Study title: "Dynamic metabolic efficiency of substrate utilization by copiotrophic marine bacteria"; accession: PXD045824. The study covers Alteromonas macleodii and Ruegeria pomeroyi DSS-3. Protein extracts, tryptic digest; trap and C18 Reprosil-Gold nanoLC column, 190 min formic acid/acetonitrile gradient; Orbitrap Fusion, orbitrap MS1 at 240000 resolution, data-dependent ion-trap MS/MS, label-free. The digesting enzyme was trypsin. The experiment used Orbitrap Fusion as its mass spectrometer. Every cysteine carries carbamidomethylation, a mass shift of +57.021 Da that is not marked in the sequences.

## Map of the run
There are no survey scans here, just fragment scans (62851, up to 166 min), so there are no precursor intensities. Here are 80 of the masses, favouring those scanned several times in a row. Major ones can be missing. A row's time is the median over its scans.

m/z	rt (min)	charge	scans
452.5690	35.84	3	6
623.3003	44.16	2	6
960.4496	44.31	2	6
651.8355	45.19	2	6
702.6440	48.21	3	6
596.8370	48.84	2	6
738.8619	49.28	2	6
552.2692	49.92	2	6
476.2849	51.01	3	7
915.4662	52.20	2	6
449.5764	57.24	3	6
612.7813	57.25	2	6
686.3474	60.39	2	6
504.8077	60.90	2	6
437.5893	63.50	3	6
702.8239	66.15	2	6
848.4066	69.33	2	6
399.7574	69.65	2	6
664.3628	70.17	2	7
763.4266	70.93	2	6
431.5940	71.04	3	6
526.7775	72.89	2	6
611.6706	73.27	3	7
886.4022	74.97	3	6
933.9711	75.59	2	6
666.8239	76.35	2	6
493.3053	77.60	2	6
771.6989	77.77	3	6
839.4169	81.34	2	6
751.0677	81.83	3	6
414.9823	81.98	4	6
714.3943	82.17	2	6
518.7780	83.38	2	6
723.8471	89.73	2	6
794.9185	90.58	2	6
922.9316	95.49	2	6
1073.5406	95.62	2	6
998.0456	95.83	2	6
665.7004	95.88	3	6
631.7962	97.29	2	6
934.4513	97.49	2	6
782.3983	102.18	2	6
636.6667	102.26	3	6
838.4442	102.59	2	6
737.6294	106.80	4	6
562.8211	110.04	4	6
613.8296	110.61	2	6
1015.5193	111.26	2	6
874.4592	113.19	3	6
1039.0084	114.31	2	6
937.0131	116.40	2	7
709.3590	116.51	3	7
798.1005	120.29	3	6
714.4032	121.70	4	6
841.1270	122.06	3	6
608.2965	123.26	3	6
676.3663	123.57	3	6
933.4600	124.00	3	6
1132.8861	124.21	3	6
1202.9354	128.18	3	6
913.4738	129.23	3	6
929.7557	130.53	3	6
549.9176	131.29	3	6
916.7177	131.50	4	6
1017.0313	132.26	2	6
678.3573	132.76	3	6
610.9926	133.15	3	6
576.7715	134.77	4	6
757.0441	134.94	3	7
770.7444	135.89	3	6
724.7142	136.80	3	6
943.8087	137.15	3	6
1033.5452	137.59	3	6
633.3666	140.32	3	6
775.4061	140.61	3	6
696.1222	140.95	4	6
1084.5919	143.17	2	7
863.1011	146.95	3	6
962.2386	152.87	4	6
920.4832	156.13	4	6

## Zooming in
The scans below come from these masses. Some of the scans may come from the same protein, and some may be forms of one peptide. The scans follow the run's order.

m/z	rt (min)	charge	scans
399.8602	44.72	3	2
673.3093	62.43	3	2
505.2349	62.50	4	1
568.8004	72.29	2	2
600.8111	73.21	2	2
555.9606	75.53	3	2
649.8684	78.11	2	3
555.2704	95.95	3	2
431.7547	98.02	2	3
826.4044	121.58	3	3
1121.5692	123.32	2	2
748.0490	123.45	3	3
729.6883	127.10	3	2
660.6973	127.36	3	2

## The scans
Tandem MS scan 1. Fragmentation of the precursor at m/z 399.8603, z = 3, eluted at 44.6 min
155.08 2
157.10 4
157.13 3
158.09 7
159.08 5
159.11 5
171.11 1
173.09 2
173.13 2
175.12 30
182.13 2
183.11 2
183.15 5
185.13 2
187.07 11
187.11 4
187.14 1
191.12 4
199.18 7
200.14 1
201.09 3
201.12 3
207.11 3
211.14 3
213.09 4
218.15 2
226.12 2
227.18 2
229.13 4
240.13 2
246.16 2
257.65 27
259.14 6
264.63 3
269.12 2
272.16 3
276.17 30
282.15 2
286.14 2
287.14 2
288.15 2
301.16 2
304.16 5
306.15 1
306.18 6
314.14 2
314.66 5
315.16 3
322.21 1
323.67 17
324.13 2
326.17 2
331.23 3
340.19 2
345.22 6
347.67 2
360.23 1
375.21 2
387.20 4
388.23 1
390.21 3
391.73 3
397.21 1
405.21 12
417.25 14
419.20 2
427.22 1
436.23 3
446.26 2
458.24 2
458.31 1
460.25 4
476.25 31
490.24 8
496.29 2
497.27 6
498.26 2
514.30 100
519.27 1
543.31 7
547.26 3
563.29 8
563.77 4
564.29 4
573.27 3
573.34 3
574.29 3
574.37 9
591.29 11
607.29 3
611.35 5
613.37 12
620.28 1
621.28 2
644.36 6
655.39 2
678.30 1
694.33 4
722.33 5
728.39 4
Possible peptides: {"AFRDTMAETR": "99%"}
Protein: Aminotransferase family protein (SPO1370, Q5LTP3)
Peak identities: 175.12 [y1] | 276.17 [y2] | 405.21 [y3] | 476.25 [y4] | 607.29 [y5] | 563.77 [y9++] | 375.21 [b3] | 490.24 [b4] | 591.29 [b5] | 722.33 [b6] | 158.09 [y1-NH3] | 259.14 [y2-NH3] | 387.20 [y3-H2O] | 458.24 [y4-H2O] | 573.27 [b5-H2O] | 191.12 [a2] | 563.29 [a5] | 694.33 [a6] | 419.20 [internal FRD]
Looks chimeric with: ADVPLER (2+), giving 187.07 [b2] | 286.14 [b3] | 304.16 [y2] | 417.25 [y3] | 514.30 [y4] | 613.37 [y5] | 728.39 [y6]

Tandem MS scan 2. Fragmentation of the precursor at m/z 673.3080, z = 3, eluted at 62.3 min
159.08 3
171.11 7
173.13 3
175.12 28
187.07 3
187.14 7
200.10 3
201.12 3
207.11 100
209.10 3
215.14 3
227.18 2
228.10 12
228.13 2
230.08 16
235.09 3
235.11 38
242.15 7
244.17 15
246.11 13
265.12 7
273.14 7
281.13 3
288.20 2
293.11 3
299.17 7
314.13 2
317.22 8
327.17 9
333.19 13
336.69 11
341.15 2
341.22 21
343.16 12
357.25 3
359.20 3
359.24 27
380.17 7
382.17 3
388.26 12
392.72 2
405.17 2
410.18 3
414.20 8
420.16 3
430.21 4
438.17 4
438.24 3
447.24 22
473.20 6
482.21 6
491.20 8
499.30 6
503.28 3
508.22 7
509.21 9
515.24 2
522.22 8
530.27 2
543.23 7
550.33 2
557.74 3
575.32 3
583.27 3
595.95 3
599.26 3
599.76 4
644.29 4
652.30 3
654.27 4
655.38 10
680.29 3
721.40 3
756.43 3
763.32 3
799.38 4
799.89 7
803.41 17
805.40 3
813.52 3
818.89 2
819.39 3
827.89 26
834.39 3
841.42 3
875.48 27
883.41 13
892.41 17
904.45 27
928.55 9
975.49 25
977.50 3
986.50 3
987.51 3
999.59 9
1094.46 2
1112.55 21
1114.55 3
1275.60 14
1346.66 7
Possible peptides: {"AYEGGGHAYHATMPTDALR": "99%"}
Protein: Aminotransferase family protein (SPO1370, Q5LTP3)
Peak identities: 175.12 [y1] | 288.20 [y2] | 359.24 [y3] | 575.32 [y5] | 336.69 [y6++] | 803.41 [y7] | 904.45 [y8] | 975.49 [y9] | 1112.55 [y10] | 1275.60 [y11] | 1346.66 [y12] | 799.38 [y15++] | 827.89 [y16++] | 892.41 [y17++] | 235.11 [b2] | 522.22 [b10++] | 557.74 [b11++] | 818.89 [y16-H2O++] | 883.41 [y17-H2O++] | 599.26 [b12-H2O++] | 207.11 [a2] | 159.08 [internal EG-CO] | 187.07 [internal EG] | 209.10 [internal HA] | 265.12 [internal YE-CO] | 293.11 [internal YE] | 314.13 [internal PTD] | 599.76 [b12-H2O++ iso1] | 819.39 [y16-H2O++ iso1]

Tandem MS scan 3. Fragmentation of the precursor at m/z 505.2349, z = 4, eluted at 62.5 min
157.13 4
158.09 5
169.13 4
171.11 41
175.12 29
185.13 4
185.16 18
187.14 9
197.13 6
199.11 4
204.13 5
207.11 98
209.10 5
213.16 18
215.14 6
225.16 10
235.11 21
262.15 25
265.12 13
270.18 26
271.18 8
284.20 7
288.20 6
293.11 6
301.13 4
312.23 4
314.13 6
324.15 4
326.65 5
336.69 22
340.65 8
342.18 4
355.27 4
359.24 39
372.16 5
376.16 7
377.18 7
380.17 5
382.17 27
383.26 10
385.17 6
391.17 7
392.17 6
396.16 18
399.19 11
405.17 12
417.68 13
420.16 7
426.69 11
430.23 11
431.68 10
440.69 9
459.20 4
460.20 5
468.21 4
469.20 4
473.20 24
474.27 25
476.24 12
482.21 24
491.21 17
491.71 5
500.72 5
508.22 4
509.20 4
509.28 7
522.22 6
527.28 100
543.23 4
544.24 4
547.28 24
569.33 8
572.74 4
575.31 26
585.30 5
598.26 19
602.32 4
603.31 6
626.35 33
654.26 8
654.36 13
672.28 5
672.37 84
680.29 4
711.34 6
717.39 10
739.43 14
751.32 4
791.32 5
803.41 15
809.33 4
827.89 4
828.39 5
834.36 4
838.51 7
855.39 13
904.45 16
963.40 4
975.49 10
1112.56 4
The same neutral mass as scan 2, in a different charge state and at about the same time. Recurring here: scan 2's y3, y5, y6++, y7, y8, y9, y10 and y16++.
Possible peptides: {"AYEGGGHAYHATMPTDALR": "99%"}
Protein: Aminotransferase family protein (SPO1370, Q5LTP3)
Peak identities: 175.12 [y1] | 288.20 [y2] | 359.24 [y3] | 474.27 [y4] | 575.31 [y5] | 672.37 [y6] | 336.69 [y6++] | 803.41 [y7] | 904.45 [y8] | 975.49 [y9] | 1112.56 [y10] | 827.89 [y16++] | 235.11 [b2] | 672.28 [b7] | 522.22 [b10++] | 158.09 [y1-NH3] | 654.36 [y6-H2O] | 654.26 [b7-H2O] | 207.11 [a2] | 314.13 [internal PTD] | 372.16 [internal HAY] | 385.17 [internal PTDA] | 828.39 [y16++ iso1]
Looks chimeric with: GGRDPDISGLAVDSR (3+), giving 262.15 [y2] | 377.18 [y3] | 476.24 [y4] | 547.28 [y5] | 598.26 [b6] | 711.34 [b7] | 717.39 [y7] | 855.39 [b9]

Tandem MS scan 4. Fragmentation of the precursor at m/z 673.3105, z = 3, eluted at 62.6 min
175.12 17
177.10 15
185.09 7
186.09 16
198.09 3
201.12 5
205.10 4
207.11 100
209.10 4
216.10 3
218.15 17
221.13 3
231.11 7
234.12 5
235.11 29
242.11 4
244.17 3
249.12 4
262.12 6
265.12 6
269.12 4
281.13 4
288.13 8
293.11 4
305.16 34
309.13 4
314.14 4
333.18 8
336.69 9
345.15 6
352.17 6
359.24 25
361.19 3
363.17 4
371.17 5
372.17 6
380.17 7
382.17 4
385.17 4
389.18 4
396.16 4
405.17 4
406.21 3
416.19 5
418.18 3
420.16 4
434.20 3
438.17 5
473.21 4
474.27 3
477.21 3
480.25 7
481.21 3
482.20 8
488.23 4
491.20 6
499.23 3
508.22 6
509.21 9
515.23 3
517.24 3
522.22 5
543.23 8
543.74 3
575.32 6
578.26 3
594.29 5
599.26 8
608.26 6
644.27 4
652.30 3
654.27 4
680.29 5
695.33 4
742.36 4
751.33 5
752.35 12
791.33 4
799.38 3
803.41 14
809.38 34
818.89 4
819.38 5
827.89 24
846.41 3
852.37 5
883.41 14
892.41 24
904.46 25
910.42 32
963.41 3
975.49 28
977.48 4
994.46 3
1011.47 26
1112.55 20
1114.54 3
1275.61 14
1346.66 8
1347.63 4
Same neutral mass as scan 3, in a different charge state and at about the same time. Recurring here: scan 3's y4, y5, y6++, y7, y8, y9, y10 and y16++.
Possible peptides: {"AYEGGGHAYHATMPTDALR": "99%"}
Protein: Aminotransferase family protein (SPO1370, Q5LTP3)
Peak identities: 175.12 [y1] | 359.24 [y3] | 474.27 [y4] | 575.32 [y5] | 336.69 [y6++] | 803.41 [y7] | 904.46 [y8] | 975.49 [y9] | 1112.55 [y10] | 1275.61 [y11] | 1346.66 [y12] | 742.36 [y13++] | 799.38 [y15++] | 827.89 [y16++] | 892.41 [y17++] | 235.11 [b2] | 522.22 [b10++] | 608.26 [b12++] | 818.89 [y16-H2O++] | 819.38 [y16-NH3++] | 883.41 [y17-H2O++] | 654.27 [b7-H2O] | 599.26 [b12-H2O++] | 207.11 [a2] | 209.10 [internal HA] | 265.12 [internal YE-CO] | 293.11 [internal YE] | 309.13 [internal GGGH] | 314.14 [internal PTD] | 372.17 [internal HAY] | 385.17 [internal PTDA]
Looks chimeric with: AGGFTTGGTNFDAK (2+), giving 186.09 [b3] | 218.15 [y2] | 434.20 [b5] | 480.25 [y4] | 594.29 [y5] | 695.33 [y6] | 752.35 [y7] | 809.38 [y8] | 910.42 [y9] | 1011.47 [y10]

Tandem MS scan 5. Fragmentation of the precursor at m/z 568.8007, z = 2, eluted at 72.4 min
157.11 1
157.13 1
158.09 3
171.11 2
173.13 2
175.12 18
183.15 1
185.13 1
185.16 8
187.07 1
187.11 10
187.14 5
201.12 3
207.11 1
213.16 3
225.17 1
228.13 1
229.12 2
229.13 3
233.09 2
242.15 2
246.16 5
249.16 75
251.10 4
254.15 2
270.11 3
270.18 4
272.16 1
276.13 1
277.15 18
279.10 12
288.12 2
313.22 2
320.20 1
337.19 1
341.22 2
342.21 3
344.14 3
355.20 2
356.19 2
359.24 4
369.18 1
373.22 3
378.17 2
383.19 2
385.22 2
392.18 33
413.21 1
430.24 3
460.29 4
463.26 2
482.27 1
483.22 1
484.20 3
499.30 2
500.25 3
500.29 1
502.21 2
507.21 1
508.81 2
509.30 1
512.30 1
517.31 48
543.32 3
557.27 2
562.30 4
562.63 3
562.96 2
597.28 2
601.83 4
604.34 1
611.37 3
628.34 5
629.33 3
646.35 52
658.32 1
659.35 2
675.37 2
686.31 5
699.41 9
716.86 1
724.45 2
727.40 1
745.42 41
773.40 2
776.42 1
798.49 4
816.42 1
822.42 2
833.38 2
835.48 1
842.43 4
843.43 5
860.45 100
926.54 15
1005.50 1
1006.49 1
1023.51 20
Possible peptides: {"LYDVEGTIAR": "99%"}
Protein: Aminotransferase family protein (SPO1370, Q5LTP3)
Peak identities: 175.12 [y1] | 246.16 [y2] | 359.24 [y3] | 460.29 [y4] | 517.31 [y5] | 646.35 [y6] | 745.42 [y7] | 373.22 [y7++] | 860.45 [y8] | 1023.51 [y9] | 277.15 [b2] | 392.18 [b3] | 157.11 [y1-H2O] | 158.09 [y1-NH3] | 229.13 [y2-NH3] | 342.21 [y3-NH3] | 499.30 [y5-H2O] | 628.34 [y6-H2O] | 629.33 [y6-NH3] | 842.43 [y8-H2O] | 843.43 [y8-NH3] | 1005.50 [y9-H2O] | 249.16 [a2] | 157.13 [internal IA-CO] | 185.13 [internal IA] | 187.07 [internal EG] | 201.12 [internal VE-CO] | 229.12 [internal VE] | 251.10 [internal YD-CO] | 254.15 [internal GTI-H2O] | 270.11 [internal EGT-H2O] | 272.16 [internal GTI] | 279.10 [internal YD] | 288.12 [internal EGT] | 344.14 [internal DVE] | 378.17 [internal YDV] | 507.21 [internal YDVE]
Looks chimeric with: RIDDGEFQLVRPTR (3+), giving 385.22 [b3] | 500.25 [b4] | 557.27 [b5] | 686.31 [b6] | 833.38 [b7]

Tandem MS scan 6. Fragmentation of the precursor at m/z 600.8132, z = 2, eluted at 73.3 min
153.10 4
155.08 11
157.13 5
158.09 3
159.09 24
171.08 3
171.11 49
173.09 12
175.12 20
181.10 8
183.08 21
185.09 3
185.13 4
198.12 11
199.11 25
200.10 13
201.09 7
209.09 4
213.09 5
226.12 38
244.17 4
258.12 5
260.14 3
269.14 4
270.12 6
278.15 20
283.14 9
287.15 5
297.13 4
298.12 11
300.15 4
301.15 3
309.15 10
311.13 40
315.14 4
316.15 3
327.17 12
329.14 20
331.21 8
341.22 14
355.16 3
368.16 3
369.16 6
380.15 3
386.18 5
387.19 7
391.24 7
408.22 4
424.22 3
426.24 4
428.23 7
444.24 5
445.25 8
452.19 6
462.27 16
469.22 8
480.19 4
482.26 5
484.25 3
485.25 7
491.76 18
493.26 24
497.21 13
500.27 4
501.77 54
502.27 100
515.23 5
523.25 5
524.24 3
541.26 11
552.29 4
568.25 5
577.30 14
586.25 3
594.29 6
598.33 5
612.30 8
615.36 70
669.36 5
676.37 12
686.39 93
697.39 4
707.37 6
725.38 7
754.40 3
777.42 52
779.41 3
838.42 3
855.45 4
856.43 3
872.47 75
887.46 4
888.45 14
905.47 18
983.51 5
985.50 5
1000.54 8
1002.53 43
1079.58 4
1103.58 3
Possible peptides: {"EAQWALGNGVR": "90%"}
Protein: Aminotransferase family protein (SPO1370, Q5LTP3)
Peak identities: 175.12 [y1] | 331.21 [y3] | 445.25 [y4] | 502.27 [y5] | 615.36 [y6] | 686.39 [y7] | 872.47 [y8] | 1000.54 [y9] | 201.09 [b2] | 329.14 [b3] | 515.23 [b4] | 586.25 [b5] | 158.09 [y1-NH3] | 428.23 [y4-NH3] | 485.25 [y5-NH3] | 598.33 [y6-NH3] | 669.36 [y7-NH3] | 855.45 [y8-NH3] | 983.51 [y9-NH3] | 183.08 [b2-H2O] | 311.13 [b3-H2O] | 497.21 [b4-H2O] | 568.25 [b5-H2O] | 173.09 [a2] | 301.15 [a3] | 157.13 [internal AL-CO] | 171.11 [internal LG] | 185.13 [internal AL] | 200.10 [internal AQ] | 258.12 [internal WA] | 287.15 [internal QW-CO] | 315.14 [internal QW] | 386.18 [internal AQW] | 159.09 [immonium W]

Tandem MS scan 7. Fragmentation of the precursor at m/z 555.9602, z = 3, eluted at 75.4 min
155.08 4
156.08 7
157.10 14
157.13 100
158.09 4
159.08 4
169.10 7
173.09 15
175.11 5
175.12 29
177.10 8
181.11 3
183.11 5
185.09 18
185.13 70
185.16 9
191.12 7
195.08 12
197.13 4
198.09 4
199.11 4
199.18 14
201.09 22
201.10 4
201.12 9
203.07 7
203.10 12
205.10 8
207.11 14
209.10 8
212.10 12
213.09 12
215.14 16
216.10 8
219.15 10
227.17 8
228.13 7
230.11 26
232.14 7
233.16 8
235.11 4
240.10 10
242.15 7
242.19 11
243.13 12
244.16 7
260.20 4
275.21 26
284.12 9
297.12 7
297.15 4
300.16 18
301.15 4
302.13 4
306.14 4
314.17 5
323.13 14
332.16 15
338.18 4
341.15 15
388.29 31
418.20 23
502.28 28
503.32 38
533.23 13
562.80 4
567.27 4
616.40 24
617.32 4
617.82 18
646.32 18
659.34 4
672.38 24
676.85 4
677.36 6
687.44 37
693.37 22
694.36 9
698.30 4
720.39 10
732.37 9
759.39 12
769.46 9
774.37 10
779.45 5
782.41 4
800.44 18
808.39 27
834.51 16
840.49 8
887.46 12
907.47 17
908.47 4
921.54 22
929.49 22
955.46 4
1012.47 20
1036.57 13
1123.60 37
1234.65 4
Possible peptides: {"LAETQSDSFAIDLKK": "99%"}
Protein: Aminotransferase family protein (SPO1370, Q5LTP3)
Peak identities: 275.21 [y2] | 388.29 [y3] | 503.32 [y4] | 616.40 [y5] | 687.44 [y6] | 834.51 [y7] | 921.54 [y8] | 1036.57 [y9] | 1123.60 [y10] | 185.13 [b2] | 314.17 [b3] | 617.32 [y11-H2O++] | 617.82 [y11-NH3++] | 732.37 [y13-H2O++] | 157.13 [a2] | 284.12 [internal AET-H2O] | 300.16 [internal AID] | 302.13 [internal AET] | 306.14 [internal SFA]
Looks chimeric with: TTFLIDGEGR (2+), giving 175.12 [y1] | 203.10 [b2] | 232.14 [y2] | 418.20 [y4] | 533.23 [y5] | 646.32 [y6] | 759.39 [y7]

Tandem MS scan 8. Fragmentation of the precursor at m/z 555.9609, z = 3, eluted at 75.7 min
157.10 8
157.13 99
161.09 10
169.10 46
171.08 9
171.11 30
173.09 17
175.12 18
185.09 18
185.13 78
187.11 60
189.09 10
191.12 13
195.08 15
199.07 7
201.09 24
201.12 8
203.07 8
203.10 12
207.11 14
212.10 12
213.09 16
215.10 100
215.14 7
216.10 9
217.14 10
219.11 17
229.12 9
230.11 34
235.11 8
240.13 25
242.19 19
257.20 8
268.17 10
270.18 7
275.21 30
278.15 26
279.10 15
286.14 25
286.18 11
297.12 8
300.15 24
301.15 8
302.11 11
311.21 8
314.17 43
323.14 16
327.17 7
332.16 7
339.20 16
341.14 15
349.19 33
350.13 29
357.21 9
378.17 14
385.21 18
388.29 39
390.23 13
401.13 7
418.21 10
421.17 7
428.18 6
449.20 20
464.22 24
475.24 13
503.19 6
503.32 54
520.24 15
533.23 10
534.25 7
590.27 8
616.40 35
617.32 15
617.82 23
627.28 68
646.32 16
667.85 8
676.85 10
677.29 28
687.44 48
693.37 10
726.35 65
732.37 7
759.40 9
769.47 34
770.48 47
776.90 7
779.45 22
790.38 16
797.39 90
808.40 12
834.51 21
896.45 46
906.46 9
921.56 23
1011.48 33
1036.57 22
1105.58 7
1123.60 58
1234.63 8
The same precursor as scan 7 and at about the same time. Recurring here: scan 7's y2, y3, y4, y5, y6, y7, y9 and y10.
Possible peptides: {"LAETQSDSFAIDLKK": "99%"}
Protein: Aminotransferase family protein (SPO1370, Q5LTP3)
Peak identities: 275.21 [y2] | 388.29 [y3] | 503.32 [y4] | 616.40 [y5] | 687.44 [y6] | 834.51 [y7] | 1036.57 [y9] | 1123.60 [y10] | 676.85 [y12++] | 776.90 [y14++] | 185.13 [b2] | 314.17 [b3] | 257.20 [y2-H2O] | 1105.58 [y10-H2O] | 1234.63 [y11-NH3] | 617.32 [y11-H2O++] | 617.82 [y11-NH3++] | 667.85 [y12-H2O++] | 732.37 [y13-H2O++] | 157.13 [a2] | 286.18 [a3] | 300.15 [internal AID] | 350.13 [internal DSF] | 357.21 [internal DLK] | 421.17 [internal DSFA]
Looks chimeric with: VDVAVYDAMK (2+), giving 215.10 [b2] | 278.15 [y2] | 349.19 [y3] | 385.21 [b4] | 464.22 [y4] | 627.28 [y5] | 726.35 [y6] | 797.39 [y7] | 896.45 [y8] | 1011.48 [y9]

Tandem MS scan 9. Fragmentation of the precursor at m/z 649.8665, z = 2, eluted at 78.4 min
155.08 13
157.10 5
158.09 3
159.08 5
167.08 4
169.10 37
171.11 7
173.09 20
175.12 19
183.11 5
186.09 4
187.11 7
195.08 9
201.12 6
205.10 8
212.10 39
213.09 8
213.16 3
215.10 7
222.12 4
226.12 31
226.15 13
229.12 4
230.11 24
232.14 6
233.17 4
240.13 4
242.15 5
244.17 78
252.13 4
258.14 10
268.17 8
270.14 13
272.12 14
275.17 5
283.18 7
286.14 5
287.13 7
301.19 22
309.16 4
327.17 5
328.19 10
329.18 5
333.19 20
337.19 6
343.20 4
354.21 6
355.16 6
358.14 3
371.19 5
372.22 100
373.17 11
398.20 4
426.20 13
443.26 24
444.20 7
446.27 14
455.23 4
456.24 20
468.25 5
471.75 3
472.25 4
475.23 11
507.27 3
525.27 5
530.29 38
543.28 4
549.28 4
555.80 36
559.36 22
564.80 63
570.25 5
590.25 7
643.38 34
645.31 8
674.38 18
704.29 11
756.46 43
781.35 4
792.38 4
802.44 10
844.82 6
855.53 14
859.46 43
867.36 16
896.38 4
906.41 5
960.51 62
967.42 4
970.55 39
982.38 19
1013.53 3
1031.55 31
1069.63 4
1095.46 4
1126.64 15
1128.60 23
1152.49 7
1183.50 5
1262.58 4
Possible peptides: {"ATGVDVLISAPQK": "99%"}
Protein: Aminotransferase family protein (SPO1370, Q5LTP3)
Peak identities: 275.17 [y2] | 372.22 [y3] | 443.26 [y4] | 530.29 [y5] | 643.38 [y6] | 756.46 [y7] | 855.53 [y8] | 970.55 [y9] | 1069.63 [y10] | 1126.64 [y11] | 173.09 [b2] | 230.11 [b3] | 329.18 [b4] | 444.20 [b5] | 543.28 [b6] | 258.14 [y2-NH3] | 354.21 [y3-H2O] | 155.08 [b2-H2O] | 212.10 [b3-H2O] | 426.20 [b5-H2O] | 525.27 [b6-H2O] | 301.19 [a4] | 272.12 [internal GVD] | 328.19 [internal DVL] | 371.19 [internal GVDV] | 373.17 [internal TGVD]

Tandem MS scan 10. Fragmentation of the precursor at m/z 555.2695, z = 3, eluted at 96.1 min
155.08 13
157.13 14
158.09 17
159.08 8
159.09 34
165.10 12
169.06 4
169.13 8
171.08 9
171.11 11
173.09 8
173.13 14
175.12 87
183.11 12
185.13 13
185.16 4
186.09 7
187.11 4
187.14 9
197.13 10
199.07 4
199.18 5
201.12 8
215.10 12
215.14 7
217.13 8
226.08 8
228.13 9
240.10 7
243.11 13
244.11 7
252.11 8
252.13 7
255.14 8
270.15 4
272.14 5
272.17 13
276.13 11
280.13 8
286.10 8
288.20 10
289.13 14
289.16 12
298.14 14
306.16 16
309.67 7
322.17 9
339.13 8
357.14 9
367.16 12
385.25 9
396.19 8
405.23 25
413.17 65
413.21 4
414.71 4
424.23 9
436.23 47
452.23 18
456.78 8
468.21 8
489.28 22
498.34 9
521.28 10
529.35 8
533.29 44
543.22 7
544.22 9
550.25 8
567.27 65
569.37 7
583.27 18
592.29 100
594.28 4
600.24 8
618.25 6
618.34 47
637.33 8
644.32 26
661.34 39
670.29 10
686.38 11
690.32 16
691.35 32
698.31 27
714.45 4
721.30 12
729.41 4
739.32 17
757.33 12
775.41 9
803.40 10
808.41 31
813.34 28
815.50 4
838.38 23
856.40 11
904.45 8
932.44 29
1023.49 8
Possible peptides: {"SLNHMSSVFQQVMR": "90%"}
Protein: Aminotransferase family protein (SPO1370, Q5LTP3)
Peak identities: 175.12 [y1] | 306.16 [y2] | 405.23 [y3] | 533.29 [y4] | 661.34 [y5] | 808.41 [y6] | 201.12 [b2] | 452.23 [b4] | 583.27 [b5] | 670.29 [b6] | 757.33 [b7] | 856.40 [b8] | 158.09 [y1-NH3] | 289.13 [y2-NH3] | 644.32 [y5-NH3] | 396.19 [y6-NH3++] | 183.11 [b2-H2O] | 298.14 [b3-NH3] | 739.32 [b7-H2O] | 838.38 [b8-H2O] | 173.13 [a2] | 424.23 [a4]

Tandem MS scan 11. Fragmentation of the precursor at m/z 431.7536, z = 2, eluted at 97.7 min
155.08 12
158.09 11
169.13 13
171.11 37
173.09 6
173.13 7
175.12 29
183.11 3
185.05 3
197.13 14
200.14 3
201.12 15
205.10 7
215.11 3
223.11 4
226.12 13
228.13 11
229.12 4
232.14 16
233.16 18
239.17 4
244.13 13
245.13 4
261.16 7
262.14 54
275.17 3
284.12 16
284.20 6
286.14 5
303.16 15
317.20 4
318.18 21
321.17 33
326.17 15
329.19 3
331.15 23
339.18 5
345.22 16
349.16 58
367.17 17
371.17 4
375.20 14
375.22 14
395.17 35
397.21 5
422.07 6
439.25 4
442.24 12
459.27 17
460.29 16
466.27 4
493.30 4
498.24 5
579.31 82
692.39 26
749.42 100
Possible peptides: {"LGLFGLDK": "99%"}
Protein: Aminotransferase family protein (SPO1370, Q5LTP3)
Peak identities: 262.14 [y2] | 579.31 [y5] | 692.39 [y6] | 749.42 [y7] | 171.11 [b2] | 284.20 [b3] | 244.13 [y2-H2O] | 286.14 [internal GLD] | 318.18 [internal GLF] | 375.20 [internal GLFG]

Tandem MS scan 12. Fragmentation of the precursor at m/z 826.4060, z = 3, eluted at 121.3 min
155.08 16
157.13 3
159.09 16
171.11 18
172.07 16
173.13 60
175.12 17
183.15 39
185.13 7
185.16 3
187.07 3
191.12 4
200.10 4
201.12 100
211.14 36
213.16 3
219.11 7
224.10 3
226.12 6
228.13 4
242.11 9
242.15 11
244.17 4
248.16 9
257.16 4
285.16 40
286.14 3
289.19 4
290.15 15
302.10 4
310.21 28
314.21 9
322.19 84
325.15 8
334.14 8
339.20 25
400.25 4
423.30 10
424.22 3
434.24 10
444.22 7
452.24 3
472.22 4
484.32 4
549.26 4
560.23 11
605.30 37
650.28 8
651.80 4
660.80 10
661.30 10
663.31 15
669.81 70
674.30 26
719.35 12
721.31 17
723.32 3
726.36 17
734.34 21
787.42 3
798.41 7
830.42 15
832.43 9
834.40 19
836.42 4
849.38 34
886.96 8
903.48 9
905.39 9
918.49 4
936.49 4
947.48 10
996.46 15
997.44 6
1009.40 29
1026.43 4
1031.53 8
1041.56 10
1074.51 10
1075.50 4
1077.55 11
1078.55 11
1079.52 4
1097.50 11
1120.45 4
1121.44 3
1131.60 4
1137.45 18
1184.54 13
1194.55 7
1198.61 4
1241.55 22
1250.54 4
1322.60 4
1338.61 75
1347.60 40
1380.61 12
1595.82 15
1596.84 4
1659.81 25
Possible peptides: {"FAALGMQIAAGVPLQCDEPADFR": "99%"}
Protein: Aminotransferase family protein (SPO1370, Q5LTP3)
Peak identities: 175.12 [y1] | 322.19 [y2] | 605.30 [y5] | 734.34 [y6] | 849.38 [y7] | 1009.40 [y8] | 1137.45 [y9] | 1250.54 [y10] | 1347.60 [y11] | 674.30 [y11++] | 219.11 [b2] | 290.15 [b3] | 719.35 [b7] | 832.43 [b8] | 903.48 [b9] | 1031.53 [b11] | 560.23 [y9-H2O++] | 191.12 [a2] | 200.10 [internal AAG] | 228.13 [internal AGV] | 242.15 [internal ALG] | 310.21 [internal VPL] | 334.14 [internal ADF] | 339.20 [internal PLQ] | 444.22 [internal MQIA]

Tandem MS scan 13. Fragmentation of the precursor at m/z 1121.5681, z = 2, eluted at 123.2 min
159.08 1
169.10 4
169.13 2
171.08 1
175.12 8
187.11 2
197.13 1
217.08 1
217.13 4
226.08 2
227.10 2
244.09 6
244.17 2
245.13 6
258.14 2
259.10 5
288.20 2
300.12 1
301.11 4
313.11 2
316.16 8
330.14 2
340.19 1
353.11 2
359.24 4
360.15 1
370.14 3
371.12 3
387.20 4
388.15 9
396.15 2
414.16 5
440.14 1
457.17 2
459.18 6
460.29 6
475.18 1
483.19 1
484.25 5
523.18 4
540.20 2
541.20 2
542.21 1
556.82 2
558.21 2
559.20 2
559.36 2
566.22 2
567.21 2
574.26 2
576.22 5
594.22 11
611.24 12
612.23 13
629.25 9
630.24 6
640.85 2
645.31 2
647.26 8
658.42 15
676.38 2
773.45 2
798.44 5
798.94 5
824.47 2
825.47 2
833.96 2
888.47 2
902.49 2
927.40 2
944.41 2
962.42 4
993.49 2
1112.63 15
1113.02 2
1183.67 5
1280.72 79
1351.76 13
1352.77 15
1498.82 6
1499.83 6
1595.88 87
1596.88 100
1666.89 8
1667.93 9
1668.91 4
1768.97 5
Possible peptides: {"SGNESTAPFAPAPIEDVVTAIR": "99%"}
Protein: Aminotransferase family protein (SPO1370, Q5LTP3)
Peak identities: 175.12 [y1] | 288.20 [y2] | 359.24 [y3] | 460.29 [y4] | 559.36 [y5] | 658.42 [y6] | 773.45 [y7] | 902.49 [y8] | 1112.63 [y10] | 1183.67 [y11] | 1280.72 [y12] | 640.85 [y12++] | 1351.76 [y13] | 676.38 [y13++] | 1498.82 [y14] | 1595.88 [y15] | 798.44 [y15++] | 1666.89 [y16] | 833.96 [y16++] | 259.10 [b3] | 388.15 [b4] | 475.18 [b5] | 576.22 [b6] | 647.26 [b7] | 962.42 [b10] | 370.14 [b4-H2O] | 371.12 [b4-NH3] | 457.17 [b5-H2O] | 558.21 [b6-H2O] | 559.20 [b6-NH3] | 629.25 [b7-H2O] | 630.24 [b7-NH3] | 944.41 [b10-H2O] | 360.15 [a4] | 169.10 [internal AP] | 217.08 [internal ES] | 217.13 [internal PF-CO] | 226.08 [internal NE-H2O] | 244.09 [internal NE] | 245.13 [internal PF] | 301.11 [internal GNE] | 316.16 [internal APF] | 340.19 [internal PIE] | 387.20 [internal APFA] | 484.25 [internal PFAPA] | 798.94 [y15++ iso1] | 1352.77 [y13 iso1] | 1499.83 [y14 iso1] | 1596.88 [y15 iso1]

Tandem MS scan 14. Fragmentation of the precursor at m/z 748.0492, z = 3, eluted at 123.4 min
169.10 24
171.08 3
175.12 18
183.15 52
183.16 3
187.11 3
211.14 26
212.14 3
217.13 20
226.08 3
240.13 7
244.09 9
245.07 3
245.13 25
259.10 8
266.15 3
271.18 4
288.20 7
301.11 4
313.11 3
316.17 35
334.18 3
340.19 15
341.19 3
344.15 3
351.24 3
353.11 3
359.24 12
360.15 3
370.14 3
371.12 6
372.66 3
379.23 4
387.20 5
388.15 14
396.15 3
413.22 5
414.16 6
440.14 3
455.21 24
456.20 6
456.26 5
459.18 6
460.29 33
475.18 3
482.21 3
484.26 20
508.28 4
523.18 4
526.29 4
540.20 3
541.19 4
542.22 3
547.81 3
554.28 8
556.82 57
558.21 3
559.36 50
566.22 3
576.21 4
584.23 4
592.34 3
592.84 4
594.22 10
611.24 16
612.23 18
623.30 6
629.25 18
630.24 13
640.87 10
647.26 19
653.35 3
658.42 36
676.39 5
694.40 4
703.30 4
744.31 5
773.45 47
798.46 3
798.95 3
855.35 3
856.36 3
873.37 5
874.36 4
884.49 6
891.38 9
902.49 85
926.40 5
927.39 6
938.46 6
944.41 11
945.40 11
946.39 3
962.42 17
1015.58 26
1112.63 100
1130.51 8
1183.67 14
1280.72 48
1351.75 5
The same neutral mass as scan 13, at another charge and at about the same time. The peaks in common include scan 13's y7, y8, y10, y11, y12, y12++, y13 and y13++.
Possible peptides: {"SGNESTAPFAPAPIEDVVTAIR": "99%"}
Protein: Aminotransferase family protein (SPO1370, Q5LTP3)
Peak identities: 175.12 [y1] | 288.20 [y2] | 359.24 [y3] | 460.29 [y4] | 559.36 [y5] | 658.42 [y6] | 773.45 [y7] | 902.49 [y8] | 1015.58 [y9] | 1112.63 [y10] | 556.82 [y10++] | 1183.67 [y11] | 592.34 [y11++] | 1280.72 [y12] | 640.87 [y12++] | 1351.75 [y13] | 676.39 [y13++] | 884.49 [y17++] | 259.10 [b3] | 388.15 [b4] | 475.18 [b5] | 647.26 [b7] | 744.31 [b8] | 891.38 [b9] | 962.42 [b10] | 1130.51 [b12] | 271.18 [y2-NH3] | 547.81 [y10-H2O++] | 370.14 [b4-H2O] | 371.12 [b4-NH3] | 629.25 [b7-H2O] | 630.24 [b7-NH3] | 873.37 [b9-H2O] | 874.36 [b9-NH3] | 944.41 [b10-H2O] | 945.40 [b10-NH3] | 360.15 [a4] | 169.10 [internal AP] | 183.15 [internal PI-CO] | 211.14 [internal PI] | 217.13 [internal PF-CO] | 226.08 [internal NE-H2O] | 240.13 [internal APA] | 244.09 [internal NE] | 245.07 [internal ED] | 245.13 [internal PF] | 266.15 [internal PAP] | 301.11 [internal GNE] | 316.17 [internal APF] | 340.19 [internal PIE] | 344.15 [internal EDV] | 379.23 [internal PAPI] | 387.20 [internal APFA] | 413.22 [internal PFAP] | 455.21 [internal PIED] | 484.26 [internal PFAPA] | 554.28 [internal PIEDV] | 623.30 [internal PAPIED] | 653.35 [internal PIEDVV] | 592.84 [y11++ iso1]

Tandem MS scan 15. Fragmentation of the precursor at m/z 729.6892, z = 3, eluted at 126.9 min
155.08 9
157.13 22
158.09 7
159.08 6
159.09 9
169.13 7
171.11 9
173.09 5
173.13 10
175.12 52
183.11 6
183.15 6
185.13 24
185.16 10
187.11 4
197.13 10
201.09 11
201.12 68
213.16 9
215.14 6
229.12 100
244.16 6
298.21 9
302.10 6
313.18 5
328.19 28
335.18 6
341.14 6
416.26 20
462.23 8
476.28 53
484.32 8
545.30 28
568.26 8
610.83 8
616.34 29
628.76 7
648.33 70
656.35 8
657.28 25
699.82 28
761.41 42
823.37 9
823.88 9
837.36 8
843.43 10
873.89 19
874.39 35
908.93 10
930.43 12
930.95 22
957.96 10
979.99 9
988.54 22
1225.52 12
Possible peptides: no reliable match

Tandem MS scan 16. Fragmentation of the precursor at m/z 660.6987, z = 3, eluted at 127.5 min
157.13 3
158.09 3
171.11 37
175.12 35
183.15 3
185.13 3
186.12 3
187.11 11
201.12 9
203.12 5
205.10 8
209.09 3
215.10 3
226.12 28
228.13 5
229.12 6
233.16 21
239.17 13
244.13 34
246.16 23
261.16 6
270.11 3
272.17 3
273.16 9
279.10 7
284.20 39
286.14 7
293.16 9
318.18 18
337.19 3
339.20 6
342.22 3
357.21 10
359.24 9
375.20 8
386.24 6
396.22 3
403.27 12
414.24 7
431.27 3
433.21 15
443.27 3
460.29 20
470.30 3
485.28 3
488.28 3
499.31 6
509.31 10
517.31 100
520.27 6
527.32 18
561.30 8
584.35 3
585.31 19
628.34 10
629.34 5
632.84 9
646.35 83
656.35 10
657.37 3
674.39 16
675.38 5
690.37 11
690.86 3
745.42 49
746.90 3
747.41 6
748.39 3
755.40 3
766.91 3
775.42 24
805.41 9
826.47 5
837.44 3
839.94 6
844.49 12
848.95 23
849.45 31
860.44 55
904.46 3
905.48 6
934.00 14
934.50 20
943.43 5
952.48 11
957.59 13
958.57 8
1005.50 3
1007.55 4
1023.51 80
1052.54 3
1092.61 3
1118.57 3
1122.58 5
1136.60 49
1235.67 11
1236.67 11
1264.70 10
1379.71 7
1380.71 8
Compared with scan 5, the neutral mass is about 843.49 Da heavier. The peaks in common include scan 5's y2, y3, y4, y5, y6, y7, y8 and y9. Moved by the same mass: that scan's b3 to 1235.67 (b11 here).
Possible peptides: {"LGLFGLDKLYDVEGTIAR": "99%"}
Protein: Aminotransferase family protein (SPO1370, Q5LTP3)
Peak identities: 175.12 [y1] | 246.16 [y2] | 359.24 [y3] | 460.29 [y4] | 517.31 [y5] | 646.35 [y6] | 745.42 [y7] | 860.44 [y8] | 1023.51 [y9] | 1136.60 [y10] | 1264.70 [y11] | 632.84 [y11++] | 1379.71 [y12] | 690.37 [y12++] | 746.90 [y13++] | 775.42 [y14++] | 848.95 [y15++] | 905.48 [y16++] | 934.00 [y17++] | 171.11 [b2] | 284.20 [b3] | 431.27 [b4] | 488.28 [b5] | 844.49 [b8] | 957.59 [b9] | 1235.67 [b11] | 158.09 [y1-NH3] | 342.22 [y3-NH3] | 443.27 [y4-NH3] | 628.34 [y6-H2O] | 1005.50 [y9-H2O] | 1118.57 [y10-H2O] | 766.91 [y14-NH3++] | 839.94 [y15-H2O++] | 826.47 [b8-H2O] | 414.24 [b8-NH3++] | 403.27 [a4] | 157.13 [internal IA-CO] | 185.13 [internal IA] | 187.11 [internal DV-CO] | 201.12 [internal LD-CO] | 205.10 [internal FG] | 215.10 [internal DV] | 229.12 [internal LD] | 233.16 [internal LF-CO] | 244.13 [internal DK] | 261.16 [internal LF] | 279.10 [internal YD] | 286.14 [internal GLD] | 318.18 [internal GLF] | 357.21 [internal LDK] | 375.20 [internal GLFG] | 433.21 [internal FGLD] | 470.30 [internal LDKL] | 520.27 [internal DKLY] | 849.45 [y15++ iso1] | 934.50 [y17++ iso1] | 1236.67 [b11 iso1] | 1380.71 [y12 iso1]

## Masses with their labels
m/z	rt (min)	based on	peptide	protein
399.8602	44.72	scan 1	AFRDTMAETR	Aminotransferase family protein (Q5LTP3)
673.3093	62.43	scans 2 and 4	AYEGGGHAYHATMPTDALR	Aminotransferase family protein (Q5LTP3)
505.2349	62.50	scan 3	AYEGGGHAYHATMPTDALR	Aminotransferase family protein (Q5LTP3)
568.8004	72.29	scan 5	LYDVEGTIAR	Aminotransferase family protein (Q5LTP3)
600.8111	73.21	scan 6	EAQWALGNGVR	Aminotransferase family protein (Q5LTP3)
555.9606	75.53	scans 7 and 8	LAETQSDSFAIDLKK	Aminotransferase family protein (Q5LTP3)
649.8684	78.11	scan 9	ATGVDVLISAPQK	Aminotransferase family protein (Q5LTP3)
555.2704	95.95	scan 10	SLNHMSSVFQQVMR	Aminotransferase family protein (Q5LTP3)
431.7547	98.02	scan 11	LGLFGLDK	Aminotransferase family protein (Q5LTP3)
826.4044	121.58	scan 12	FAALGMQIAAGVPLQCDEPADFR	Aminotransferase family protein (Q5LTP3)
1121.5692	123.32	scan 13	SGNESTAPFAPAPIEDVVTAIR	Aminotransferase family protein (Q5LTP3)
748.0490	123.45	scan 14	SGNESTAPFAPAPIEDVVTAIR	Aminotransferase family protein (Q5LTP3)
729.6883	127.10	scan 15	unknown	-
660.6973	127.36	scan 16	LGLFGLDKLYDVEGTIAR	Aminotransferase family protein (Q5LTP3)

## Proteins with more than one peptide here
- Scans 1, 2, 3, 4, 5, 6, 7, 8, 9, 10, 11, 12, 13, 14 and 16: 11 peptides of Aminotransferase family protein (SPO1370, Q5LTP3). These scans cover residues 24-37, 109-130, 185-197, 218-232, 239-267, 276-286, 323-345 and 349-366 of its 375 residues.